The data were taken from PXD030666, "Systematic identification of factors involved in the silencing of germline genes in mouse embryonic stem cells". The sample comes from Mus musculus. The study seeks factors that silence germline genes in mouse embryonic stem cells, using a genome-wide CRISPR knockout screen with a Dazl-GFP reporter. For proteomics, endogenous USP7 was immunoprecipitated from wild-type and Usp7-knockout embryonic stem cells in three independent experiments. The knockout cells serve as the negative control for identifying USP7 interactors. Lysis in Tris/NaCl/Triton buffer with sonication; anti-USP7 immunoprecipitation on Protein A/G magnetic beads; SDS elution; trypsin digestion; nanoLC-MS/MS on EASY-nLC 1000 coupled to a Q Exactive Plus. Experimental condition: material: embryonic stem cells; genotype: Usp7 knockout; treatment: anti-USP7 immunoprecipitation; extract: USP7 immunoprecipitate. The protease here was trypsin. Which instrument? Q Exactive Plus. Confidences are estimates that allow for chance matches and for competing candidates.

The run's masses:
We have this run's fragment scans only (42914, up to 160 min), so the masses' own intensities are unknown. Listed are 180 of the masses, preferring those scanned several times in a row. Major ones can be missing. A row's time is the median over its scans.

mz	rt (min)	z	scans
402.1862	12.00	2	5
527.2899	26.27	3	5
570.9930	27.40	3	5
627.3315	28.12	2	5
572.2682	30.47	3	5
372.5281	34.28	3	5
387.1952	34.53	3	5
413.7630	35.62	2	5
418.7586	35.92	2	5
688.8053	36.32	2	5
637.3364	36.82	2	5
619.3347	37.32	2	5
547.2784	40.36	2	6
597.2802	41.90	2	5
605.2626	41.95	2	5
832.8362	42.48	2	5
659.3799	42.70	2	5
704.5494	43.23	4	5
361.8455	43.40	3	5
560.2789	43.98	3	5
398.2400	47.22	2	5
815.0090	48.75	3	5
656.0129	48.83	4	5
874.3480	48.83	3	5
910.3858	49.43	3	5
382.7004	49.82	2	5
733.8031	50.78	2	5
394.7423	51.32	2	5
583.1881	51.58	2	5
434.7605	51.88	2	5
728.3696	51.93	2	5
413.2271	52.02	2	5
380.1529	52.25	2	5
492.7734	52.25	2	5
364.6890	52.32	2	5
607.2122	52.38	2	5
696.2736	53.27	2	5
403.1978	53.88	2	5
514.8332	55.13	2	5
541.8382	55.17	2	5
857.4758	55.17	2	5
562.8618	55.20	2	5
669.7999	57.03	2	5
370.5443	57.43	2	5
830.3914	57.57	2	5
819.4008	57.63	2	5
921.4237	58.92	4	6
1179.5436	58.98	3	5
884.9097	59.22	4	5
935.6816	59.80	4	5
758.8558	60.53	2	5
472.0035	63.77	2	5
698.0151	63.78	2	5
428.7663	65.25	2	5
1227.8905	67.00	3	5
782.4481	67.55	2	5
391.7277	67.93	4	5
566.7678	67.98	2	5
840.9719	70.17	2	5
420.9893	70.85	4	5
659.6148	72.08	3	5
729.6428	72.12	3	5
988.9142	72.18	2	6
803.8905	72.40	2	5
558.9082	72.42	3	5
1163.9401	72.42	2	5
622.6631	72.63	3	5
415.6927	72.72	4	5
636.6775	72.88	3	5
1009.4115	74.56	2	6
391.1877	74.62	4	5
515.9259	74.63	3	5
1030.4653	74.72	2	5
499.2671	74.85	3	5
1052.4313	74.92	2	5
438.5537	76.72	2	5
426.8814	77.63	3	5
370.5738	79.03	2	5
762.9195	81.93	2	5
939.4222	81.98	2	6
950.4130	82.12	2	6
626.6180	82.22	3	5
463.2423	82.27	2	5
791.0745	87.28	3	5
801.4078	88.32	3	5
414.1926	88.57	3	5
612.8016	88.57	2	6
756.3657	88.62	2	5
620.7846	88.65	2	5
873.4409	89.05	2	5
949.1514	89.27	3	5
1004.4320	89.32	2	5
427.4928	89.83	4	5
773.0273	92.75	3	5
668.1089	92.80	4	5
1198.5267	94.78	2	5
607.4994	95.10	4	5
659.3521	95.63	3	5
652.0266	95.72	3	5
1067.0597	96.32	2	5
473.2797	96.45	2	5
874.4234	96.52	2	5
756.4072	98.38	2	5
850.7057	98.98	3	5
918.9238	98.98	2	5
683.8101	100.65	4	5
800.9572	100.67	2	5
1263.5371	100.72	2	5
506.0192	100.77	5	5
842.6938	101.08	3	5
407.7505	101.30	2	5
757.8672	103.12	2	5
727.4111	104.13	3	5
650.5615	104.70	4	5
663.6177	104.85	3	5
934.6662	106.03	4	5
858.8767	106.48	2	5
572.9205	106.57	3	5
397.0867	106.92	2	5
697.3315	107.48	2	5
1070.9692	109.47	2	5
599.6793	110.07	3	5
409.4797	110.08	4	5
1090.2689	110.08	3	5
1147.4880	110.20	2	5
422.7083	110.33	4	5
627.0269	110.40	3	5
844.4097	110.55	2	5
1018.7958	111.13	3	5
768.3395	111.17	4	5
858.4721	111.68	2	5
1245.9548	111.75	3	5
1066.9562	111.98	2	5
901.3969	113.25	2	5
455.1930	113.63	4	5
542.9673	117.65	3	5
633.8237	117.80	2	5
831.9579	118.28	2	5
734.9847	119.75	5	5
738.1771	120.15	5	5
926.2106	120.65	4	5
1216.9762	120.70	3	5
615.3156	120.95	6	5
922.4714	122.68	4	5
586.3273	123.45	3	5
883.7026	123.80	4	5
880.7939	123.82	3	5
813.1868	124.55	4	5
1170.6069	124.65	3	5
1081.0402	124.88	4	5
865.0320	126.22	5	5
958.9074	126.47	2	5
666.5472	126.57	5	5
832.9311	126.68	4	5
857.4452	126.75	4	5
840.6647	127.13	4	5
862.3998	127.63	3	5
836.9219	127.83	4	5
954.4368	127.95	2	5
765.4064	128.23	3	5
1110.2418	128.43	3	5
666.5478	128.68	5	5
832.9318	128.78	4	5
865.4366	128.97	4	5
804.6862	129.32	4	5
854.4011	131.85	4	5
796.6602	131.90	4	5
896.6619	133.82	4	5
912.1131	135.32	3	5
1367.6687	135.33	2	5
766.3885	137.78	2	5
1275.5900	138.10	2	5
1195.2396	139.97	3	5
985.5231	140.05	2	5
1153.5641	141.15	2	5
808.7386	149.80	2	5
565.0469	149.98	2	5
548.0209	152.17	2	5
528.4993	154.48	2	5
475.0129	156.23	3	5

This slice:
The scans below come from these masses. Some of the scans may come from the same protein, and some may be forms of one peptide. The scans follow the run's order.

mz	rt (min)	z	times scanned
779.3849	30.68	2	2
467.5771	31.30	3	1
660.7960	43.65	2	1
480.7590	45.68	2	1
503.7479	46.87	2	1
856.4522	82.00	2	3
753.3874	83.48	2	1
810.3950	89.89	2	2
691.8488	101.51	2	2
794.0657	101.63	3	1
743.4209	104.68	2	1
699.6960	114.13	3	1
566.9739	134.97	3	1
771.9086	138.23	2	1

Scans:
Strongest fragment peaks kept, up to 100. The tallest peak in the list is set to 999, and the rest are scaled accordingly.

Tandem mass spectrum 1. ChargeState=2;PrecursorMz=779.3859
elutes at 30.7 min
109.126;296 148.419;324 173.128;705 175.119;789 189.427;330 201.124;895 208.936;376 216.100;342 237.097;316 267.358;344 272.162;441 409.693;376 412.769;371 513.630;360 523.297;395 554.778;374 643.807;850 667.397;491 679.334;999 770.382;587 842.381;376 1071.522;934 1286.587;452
Annotation:
y1 +R 175.119
y5 667.397
y9 1071.522
y11 +SQ 1286.587
y11 2+ 643.807
y12 2+ +A 679.334
b2 +SL 201.124
b3 +A 272.162
a2 173.128
precursor-H2O 2+ 770.382
internal SQ 216.100
Assignment: SLASQSSDDHLNKR
How sure: highly likely, 90%

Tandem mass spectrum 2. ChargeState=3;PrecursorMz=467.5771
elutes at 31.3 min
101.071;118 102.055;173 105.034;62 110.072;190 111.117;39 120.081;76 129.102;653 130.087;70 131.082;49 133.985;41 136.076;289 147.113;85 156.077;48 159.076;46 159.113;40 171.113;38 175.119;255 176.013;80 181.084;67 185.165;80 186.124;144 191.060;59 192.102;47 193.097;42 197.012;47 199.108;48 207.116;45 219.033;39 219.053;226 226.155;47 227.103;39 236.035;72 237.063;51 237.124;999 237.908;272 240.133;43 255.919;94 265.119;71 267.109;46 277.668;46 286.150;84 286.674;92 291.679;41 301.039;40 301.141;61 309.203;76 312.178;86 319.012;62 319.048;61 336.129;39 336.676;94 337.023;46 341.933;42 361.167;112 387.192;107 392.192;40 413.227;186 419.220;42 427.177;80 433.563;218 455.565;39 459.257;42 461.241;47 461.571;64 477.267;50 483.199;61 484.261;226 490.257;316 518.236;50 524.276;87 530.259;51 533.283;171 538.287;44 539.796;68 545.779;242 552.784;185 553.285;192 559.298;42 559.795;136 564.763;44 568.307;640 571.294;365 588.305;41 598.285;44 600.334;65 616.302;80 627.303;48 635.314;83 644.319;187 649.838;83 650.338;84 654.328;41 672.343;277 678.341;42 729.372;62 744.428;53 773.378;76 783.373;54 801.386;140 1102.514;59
Annotation:
y1 +R 175.119
y2 +H 312.178
y3 +T 413.227
y3 2+ 207.116
y4 +A 484.261
y5 +S 571.294
y5 2+ 286.150
y6 +T 672.343
y6 2+ 336.676
y7 +E 801.386
y10 +DSV 1102.514
y12 2+ +GK 644.319
b2 +IG 171.113
b6 600.334
b7 +E 729.372
y5-H2O 553.285
y6-H2O 654.328
y7-H2O 783.373
y7-H2O 2+ 392.192
y12-H2O 2+ 635.314
b4-NH3 2+ 199.108
precursor-H2O 3+ 461.571
E immonium 102.055
H immonium 110.072
Assignment: IGKDSVETSATHR
How sure: almost certain, 99%

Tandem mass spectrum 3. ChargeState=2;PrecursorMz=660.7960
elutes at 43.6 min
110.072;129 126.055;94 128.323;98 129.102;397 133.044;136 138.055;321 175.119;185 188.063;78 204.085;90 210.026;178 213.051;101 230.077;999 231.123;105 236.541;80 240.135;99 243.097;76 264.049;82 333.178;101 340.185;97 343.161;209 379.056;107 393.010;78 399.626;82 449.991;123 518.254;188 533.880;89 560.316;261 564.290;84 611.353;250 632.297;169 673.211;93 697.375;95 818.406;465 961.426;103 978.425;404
Annotation:
y3 +GEK 333.178
y5 +NA 518.254
y6 +N 632.297
y8 +SV 818.406
y9 +C[+57.0215] 978.425
b2 +DN 230.077
b3 +L 343.161
y1-H2O 129.102
b2-NH3 213.051
C(cam) immonium 133.044
Assignment: DNLC[+57.0215]SVNNAGEK
How sure: almost certain, 99%

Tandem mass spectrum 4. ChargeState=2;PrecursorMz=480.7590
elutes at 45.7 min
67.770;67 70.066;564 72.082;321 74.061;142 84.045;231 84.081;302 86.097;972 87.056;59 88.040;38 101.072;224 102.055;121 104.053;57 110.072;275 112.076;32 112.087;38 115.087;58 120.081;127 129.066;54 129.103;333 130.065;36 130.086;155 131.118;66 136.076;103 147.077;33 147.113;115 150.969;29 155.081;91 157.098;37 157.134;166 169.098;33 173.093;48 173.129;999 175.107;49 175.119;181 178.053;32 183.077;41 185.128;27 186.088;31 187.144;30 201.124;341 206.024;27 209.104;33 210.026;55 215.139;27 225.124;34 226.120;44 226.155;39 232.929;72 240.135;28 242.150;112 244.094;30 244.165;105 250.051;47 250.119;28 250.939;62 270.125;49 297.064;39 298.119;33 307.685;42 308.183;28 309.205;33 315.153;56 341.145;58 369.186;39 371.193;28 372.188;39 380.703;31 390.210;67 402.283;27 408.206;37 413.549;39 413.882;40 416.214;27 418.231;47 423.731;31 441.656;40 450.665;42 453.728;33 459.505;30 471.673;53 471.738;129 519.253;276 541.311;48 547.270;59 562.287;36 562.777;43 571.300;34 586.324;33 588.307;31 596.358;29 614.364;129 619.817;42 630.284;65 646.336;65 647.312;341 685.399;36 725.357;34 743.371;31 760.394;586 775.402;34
Annotation:
y1 +R 175.119
y3 +NT 390.210
y4 +E 519.253
y5 +Q 647.312
y6 +L 760.394
y6 2+ 380.703
b2 +SI 201.124
y5-NH3 630.284
y5-H2O 2+ 315.153
y6-NH3 743.371
y6-NH3 2+ 372.188
a2 173.129
internal LQE 371.193
T immonium 74.061
E-H2O immonium 84.045
L/I immonium 86.097
N immonium 87.056
Q immonium 101.072
E immonium 102.055
R-NH3 immonium 112.087
Assignment: SILQENTR
How sure: almost certain, 99%

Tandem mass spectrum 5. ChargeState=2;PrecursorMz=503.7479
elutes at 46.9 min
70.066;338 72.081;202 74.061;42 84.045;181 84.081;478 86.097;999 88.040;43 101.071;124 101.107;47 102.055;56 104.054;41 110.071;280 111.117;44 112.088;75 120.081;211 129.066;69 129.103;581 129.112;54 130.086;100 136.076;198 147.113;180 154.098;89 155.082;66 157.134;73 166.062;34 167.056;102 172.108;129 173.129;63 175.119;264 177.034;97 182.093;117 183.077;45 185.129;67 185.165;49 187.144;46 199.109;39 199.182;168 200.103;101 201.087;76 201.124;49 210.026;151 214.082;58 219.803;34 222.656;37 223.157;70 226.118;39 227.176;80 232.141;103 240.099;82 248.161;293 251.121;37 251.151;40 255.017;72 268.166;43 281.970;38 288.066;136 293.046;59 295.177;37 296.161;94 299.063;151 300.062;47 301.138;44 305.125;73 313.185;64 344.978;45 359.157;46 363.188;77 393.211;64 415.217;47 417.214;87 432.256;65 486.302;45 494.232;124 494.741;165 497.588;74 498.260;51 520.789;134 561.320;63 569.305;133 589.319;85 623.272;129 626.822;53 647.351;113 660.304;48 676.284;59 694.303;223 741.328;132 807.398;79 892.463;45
Annotation:
y1 +K 147.113
y2 +T 248.161
y3 +D 363.188
y4 +M 494.232
y5 +E 623.272
y6 +A 694.303
y7 +L 807.398
b2 +QA 200.103
b3 +L 313.185
y1-H2O 129.103
y1-NH3 130.086
b2-H2O 182.093
b2-NH3 183.077
b3-H2O 295.177
b3-NH3 296.161
b7-H2O 741.328
a1 101.071
a2 172.108
precursor-H2O 2+ 494.741
T immonium 74.061
E-H2O immonium 84.045
K-NH3 immonium 84.081
L/I immonium 86.097
D immonium 88.040
K immonium 101.107
E immonium 102.055
M immonium 104.054
Assignment: QALAEMDTK
How sure: almost certain, 99%

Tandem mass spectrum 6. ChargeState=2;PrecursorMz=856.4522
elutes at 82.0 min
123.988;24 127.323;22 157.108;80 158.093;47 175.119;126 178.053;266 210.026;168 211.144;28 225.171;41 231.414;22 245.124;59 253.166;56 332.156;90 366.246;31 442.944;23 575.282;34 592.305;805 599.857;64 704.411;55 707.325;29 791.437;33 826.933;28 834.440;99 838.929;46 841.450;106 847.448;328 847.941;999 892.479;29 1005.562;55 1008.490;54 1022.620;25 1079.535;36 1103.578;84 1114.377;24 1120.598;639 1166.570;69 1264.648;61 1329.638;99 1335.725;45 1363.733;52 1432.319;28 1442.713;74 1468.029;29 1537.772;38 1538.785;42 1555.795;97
Annotation: none made
Assignment: not identified

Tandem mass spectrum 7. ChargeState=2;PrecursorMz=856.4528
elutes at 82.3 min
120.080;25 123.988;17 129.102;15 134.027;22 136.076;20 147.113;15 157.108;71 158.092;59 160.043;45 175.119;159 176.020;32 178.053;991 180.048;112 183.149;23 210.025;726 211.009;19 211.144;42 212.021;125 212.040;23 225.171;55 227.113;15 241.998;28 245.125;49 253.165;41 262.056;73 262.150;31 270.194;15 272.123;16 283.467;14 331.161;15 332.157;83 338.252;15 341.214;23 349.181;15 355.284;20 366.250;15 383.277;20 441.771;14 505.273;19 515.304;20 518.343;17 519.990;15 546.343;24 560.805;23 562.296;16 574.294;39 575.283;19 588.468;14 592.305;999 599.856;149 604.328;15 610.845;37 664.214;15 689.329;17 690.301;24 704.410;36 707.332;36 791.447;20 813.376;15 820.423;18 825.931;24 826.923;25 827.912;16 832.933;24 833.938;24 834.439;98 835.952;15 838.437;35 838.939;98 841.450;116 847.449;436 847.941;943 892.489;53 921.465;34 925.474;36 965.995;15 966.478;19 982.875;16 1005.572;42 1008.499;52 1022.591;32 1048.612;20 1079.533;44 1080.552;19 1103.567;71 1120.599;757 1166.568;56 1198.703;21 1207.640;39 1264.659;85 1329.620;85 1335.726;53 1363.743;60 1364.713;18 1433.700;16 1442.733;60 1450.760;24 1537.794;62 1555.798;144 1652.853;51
Annotation: none made
Assignment: unassigned

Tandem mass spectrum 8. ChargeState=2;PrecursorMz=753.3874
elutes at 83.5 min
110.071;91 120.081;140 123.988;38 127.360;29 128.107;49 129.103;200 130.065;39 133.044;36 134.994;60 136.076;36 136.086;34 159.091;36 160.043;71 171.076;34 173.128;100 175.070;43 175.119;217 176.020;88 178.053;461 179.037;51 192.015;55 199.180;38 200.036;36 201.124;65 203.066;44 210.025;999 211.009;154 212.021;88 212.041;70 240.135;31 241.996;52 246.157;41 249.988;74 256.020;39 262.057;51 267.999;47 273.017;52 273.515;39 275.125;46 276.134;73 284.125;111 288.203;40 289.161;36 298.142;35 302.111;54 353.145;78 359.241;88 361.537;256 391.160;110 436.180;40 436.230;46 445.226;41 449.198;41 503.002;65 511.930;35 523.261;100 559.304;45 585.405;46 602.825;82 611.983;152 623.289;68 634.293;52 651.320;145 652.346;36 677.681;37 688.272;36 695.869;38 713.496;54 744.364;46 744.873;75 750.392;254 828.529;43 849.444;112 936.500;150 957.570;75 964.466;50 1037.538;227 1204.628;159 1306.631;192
Annotation:
y1 +R 175.119
y2 +A 246.157
y3 +L 359.241
y5 +LI 585.405
y6 +K 713.496
y7 +D 828.529
y8 +E 957.570
y9 2+ +C[+57.0215] 559.304
y10 +S 1204.628
y10 2+ 602.825
y11 2+ +V 652.346
y12 2+ +S 695.869
b2 +DS 203.066
b3-H2O 284.125
a2 175.070
precursor-NH3 2+ 744.873
C(cam) immonium 133.044
Assignment: DSVSC[+57.0215]EDKLILAR
How sure: almost certain, 99%

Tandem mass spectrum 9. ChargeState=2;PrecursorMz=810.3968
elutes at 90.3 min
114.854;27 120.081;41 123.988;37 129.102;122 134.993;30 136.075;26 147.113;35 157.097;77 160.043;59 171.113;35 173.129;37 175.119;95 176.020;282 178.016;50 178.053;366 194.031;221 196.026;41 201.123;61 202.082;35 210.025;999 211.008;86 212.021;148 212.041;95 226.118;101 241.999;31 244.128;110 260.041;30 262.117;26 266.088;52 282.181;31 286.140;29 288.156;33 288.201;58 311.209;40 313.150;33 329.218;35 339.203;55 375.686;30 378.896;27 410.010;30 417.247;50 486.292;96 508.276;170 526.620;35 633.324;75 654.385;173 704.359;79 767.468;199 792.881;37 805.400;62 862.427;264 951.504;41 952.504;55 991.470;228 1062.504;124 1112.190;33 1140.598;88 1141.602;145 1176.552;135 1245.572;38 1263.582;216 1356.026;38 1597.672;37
Annotation:
y1 +R 175.119
y2 +I 288.201
y3 +E 417.247
y5 +SE 633.324
y6 +A 704.359
y7 +T 805.400
y8 +G 862.427
y9 +E 991.470
y10 +A 1062.504
y11 +N 1176.552
y12 +S 1263.582
b2 +GV 157.097
b3 +S 244.128
y12-H2O 1245.572
b3-H2O 226.118
b4-H2O 339.203
a2 129.102
internal SLS 288.156
Assignment: GVSLSNAEGTASEEIR
How sure: almost certain, 99%

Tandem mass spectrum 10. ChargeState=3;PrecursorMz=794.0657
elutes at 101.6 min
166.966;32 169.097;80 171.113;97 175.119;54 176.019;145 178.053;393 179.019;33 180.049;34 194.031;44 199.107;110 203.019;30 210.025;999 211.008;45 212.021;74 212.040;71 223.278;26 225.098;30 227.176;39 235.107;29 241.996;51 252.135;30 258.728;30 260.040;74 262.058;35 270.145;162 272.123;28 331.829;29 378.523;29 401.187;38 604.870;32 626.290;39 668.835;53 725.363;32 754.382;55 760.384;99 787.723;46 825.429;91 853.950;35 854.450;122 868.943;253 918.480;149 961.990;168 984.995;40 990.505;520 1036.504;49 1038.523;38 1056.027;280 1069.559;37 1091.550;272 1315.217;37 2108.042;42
Annotation:
y1 +R 175.119
y10 1036.504
y13 2+ +SGR 668.835
y14 2+ +I 725.363
y16 2+ +SL 825.429
y17 2+ +S 868.943
y18 2+ +V 918.480
y19 2+ +S 961.990
y20 2+ +G 990.505
y21 2+ +M 1056.027
y22 2+ +A 1091.550
y23 3+ +P 760.384
b2 +TP 199.107
b3 +A 270.145
b4 +M 401.187
b3-H2O 252.135
b7-H2O 626.290
a2 171.113
internal PA 169.097
internal LI 227.176
Assignment: TPAMGSVSSLISGRPC[+57.0215]PGGPAPQR
How sure: highly likely, 90%

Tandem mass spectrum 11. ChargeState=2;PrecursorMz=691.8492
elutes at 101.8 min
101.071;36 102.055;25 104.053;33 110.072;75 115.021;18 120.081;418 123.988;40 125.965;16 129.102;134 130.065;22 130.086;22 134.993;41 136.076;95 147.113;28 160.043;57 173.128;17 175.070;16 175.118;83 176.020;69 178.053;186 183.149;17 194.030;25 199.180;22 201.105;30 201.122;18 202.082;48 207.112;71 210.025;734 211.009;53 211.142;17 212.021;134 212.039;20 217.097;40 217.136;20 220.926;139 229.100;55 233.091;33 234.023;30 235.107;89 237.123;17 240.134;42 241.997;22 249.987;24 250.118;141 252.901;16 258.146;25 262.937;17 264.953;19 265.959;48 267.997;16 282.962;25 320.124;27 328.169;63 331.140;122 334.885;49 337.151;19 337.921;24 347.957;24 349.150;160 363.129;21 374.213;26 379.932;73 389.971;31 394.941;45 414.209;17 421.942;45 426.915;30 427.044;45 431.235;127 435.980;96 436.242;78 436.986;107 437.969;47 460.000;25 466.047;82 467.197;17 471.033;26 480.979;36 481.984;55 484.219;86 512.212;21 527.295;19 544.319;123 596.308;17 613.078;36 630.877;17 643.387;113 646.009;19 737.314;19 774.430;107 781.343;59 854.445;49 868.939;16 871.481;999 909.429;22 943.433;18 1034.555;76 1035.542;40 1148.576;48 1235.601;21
Annotation:
y1 +R 175.118
y3 +AQ 374.213
y4 +G 431.235
y5 +L 544.319
y6 +V 643.387
y7 +M 774.430
y8 +P 871.481
y8 2+ 436.242
y10 +NY 1148.576
b2 +FS 235.107
b3 +N 349.150
b4 +Y 512.212
y4-NH3 414.209
y5-NH3 527.295
y8-NH3 854.445
b2-H2O 217.097
b3-H2O 331.140
a2 207.112
a4 484.219
internal PM-CO 201.105
internal SN 202.082
internal PM 229.100
internal PMV 328.169
Q immonium 101.071
M immonium 104.053
F immonium 120.081
Y immonium 136.076
Assignment: FSNYPMVLGAQR
How sure: almost certain, 99%

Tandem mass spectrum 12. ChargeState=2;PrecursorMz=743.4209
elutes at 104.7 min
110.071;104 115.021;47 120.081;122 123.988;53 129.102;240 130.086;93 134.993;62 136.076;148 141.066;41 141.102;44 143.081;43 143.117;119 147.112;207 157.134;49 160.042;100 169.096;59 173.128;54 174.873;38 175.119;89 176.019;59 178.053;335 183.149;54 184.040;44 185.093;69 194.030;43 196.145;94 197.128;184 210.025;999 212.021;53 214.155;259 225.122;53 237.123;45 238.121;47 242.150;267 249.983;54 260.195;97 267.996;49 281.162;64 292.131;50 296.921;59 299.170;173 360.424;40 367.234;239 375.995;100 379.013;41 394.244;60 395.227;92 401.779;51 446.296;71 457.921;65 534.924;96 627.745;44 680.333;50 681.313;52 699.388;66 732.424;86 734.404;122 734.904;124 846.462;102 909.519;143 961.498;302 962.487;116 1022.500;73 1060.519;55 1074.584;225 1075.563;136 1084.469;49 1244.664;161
Annotation:
y1 +K 147.112
y2 +L 260.195
y4 +SV 446.296
y7 +NTA 732.424
y8 +N 846.462
y9 +D 961.498
y10 +I 1074.584
y12 +GI 1244.664
b2 +QL 242.150
b3 +G 299.170
y1-H2O 129.102
y1-NH3 130.086
b2-NH3 225.122
b3-H2O 281.162
b4-H2O 394.244
b4-NH3 395.227
a2 214.155
precursor-H2O 2+ 734.404
precursor-NH3 2+ 734.904
Assignment: QLGIIDNNTASVLK
How sure: almost certain, 99%

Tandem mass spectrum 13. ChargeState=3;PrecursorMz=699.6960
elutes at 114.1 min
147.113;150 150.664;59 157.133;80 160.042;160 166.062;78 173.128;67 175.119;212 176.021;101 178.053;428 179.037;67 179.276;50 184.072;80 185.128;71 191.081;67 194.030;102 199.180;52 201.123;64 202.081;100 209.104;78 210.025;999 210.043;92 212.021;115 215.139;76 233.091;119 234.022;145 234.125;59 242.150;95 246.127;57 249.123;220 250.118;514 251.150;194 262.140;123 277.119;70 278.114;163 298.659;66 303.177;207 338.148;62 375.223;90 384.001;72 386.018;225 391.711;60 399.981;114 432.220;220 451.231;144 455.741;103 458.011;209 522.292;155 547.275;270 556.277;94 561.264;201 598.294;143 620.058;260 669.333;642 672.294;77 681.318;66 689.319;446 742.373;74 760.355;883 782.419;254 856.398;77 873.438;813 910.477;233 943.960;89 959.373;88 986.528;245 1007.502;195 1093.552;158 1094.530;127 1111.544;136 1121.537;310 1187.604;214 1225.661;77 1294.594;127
Annotation:
y1 +R 175.119
y2 +Q 303.177
y3 +E 432.220
y4 +E 561.264
y5 +Q 689.319
y6 +A 760.355
y7 +L 873.438
y8 +L 986.528
y10 +NS 1187.604
b2 +IH 251.150
b4 +AE 451.231
b5 +F 598.294
b6 +A 669.333
b7 +L 782.419
b7 2+ 391.711
b8 +Q 910.477
b8 2+ 455.741
b10 +NS 1111.544
b10 2+ 556.277
y5-NH3 672.294
b9-NH3 1007.502
b10-H2O 1093.552
b10-NH3 1094.530
b10-H2O 2+ 547.275
internal AL-CO 157.133
internal SL-CO 173.128
internal NS-H2O 184.072
internal AL 185.128
internal SL 201.123
internal NS 202.081
internal HA 209.104
internal LQ 242.150
internal EF-CO 249.123
internal EF 277.119
internal HAE 338.148
Assignment: IHAEFALQNSLLAQEEQR
How sure: almost certain, 99%

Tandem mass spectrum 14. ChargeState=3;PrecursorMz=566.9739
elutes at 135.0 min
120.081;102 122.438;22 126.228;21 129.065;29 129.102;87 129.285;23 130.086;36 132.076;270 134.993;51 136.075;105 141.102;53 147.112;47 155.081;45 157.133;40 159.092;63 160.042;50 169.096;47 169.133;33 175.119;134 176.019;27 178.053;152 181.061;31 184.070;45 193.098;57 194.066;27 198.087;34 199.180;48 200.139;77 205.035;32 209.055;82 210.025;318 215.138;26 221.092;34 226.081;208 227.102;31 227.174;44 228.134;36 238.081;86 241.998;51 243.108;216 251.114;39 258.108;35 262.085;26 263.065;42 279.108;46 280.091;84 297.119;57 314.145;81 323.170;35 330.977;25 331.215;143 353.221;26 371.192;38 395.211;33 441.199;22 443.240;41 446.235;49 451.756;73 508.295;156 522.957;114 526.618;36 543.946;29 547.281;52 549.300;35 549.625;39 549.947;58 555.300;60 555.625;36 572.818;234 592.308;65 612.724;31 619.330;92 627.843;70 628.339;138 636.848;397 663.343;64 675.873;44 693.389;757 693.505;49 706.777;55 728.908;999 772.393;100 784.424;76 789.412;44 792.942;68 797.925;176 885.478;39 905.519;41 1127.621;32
Annotation:
y1 +R 175.119
y2 +R 331.215
y6 789.412
y6 2+ 395.211
y7 2+ +I 451.756
y8 2+ +L 508.295
y9 2+ +E 572.818
y10 2+ +Q 636.848
y11 2+ +L 693.389
y12 2+ +A 728.908
y13 2+ +Q 792.942
b2 +NQ 243.108
b3 +A 314.145
y6-NH3 772.393
y7-NH3 885.478
y10-H2O 2+ 627.843
y10-NH3 2+ 628.339
y13-NH3 2+ 784.424
b2-NH3 226.081
b3-NH3 297.119
internal LI-CO 199.180
internal LI 227.174
internal QE 258.108
internal LQE 371.192
Assignment: NQALQELISELERR
How sure: almost certain, 99%

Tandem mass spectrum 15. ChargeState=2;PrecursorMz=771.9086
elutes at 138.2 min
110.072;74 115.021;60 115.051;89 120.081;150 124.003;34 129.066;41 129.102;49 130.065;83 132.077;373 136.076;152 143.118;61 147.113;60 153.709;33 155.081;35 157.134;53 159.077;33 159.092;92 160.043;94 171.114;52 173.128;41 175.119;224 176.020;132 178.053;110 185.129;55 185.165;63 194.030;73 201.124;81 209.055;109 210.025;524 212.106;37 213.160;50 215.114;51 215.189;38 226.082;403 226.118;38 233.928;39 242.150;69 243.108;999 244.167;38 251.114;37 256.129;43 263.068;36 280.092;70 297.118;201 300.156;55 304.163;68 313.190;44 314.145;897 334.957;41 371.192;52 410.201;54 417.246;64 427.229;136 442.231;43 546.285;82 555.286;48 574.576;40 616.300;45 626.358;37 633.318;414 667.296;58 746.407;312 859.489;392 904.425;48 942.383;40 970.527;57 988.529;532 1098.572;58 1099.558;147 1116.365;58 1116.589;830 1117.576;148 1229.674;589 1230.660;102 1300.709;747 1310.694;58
Relative to scan 14, this peptide measures about 156.10 Da lighter. Shared peaks include that scan's b2, b3 and y1. Moved by the same mass: scan 14's y6 to 633.318 (y5 here).
Annotation:
y1 +R 175.119
y2 +E 304.163
y3 +L 417.246
y4 +E 546.285
y5 +S 633.318
y6 +I 746.407
y7 +L 859.489
y8 +E 988.529
y9 +Q 1116.589
y10 +L 1229.674
y11 +A 1300.709
b2 +NQ 243.108
b3 +A 314.145
b4 +L 427.229
b5 +Q 555.286
y8-H2O 970.527
y9-H2O 1098.572
y9-NH3 1099.558
b2-NH3 226.082
b3-NH3 297.118
b4-NH3 410.201
a2 215.114
internal AL-CO 157.134
internal IS-CO 173.128
internal AL 185.129
internal IS 201.124
internal LQ 242.150
internal LQE 371.192
internal ALQE 442.231
Assignment: NQALQELISELER
How sure: almost certain, 99%

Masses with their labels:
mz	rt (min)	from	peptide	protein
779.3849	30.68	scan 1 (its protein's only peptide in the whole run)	SLASQSSDDHLNKR	Pom121 (rests on one peptide)
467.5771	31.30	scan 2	IGKDSVETSATHR	Dst
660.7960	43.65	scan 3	DNLC[+57.0215]SVNNAGEK	Dst
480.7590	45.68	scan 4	SILQENTR	Dst
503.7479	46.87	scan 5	QALAEMDTK	Dst
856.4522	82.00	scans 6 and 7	not assigned	-
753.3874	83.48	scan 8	DSVSC[+57.0215]EDKLILAR	Dst
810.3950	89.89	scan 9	GVSLSNAEGTASEEIR	Dst
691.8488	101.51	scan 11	FSNYPMVLGAQR	Trim21
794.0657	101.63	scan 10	TPAMGSVSSLISGRPC[+57.0215]PGGPAPQR	Lzts2
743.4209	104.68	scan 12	QLGIIDNNTASVLK	Dst
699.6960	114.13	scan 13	IHAEFALQNSLLAQEEQR	Trim21
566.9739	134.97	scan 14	NQALQELISELERR	Trim21
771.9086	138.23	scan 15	NQALQELISELER	Trim21

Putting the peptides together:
- Scans 2, 3, 4, 5, 8, 9 and 12: 7 peptides of Dystonin (Dst, Q91ZU6). These scans cover residues 396-408, 1725-1732, 1913-1926, 2682-2697, 2948-2959, 3931-3943 and 4528-4536 of its 7393 residues.
- Scans 11, 13, 14 and 15: 4 peptides of E3 ubiquitin-protein ligase TRIM21 (Trim21, Q62191). These scans cover residues 182-199, 226-239 and 329-340 of its 470 residues.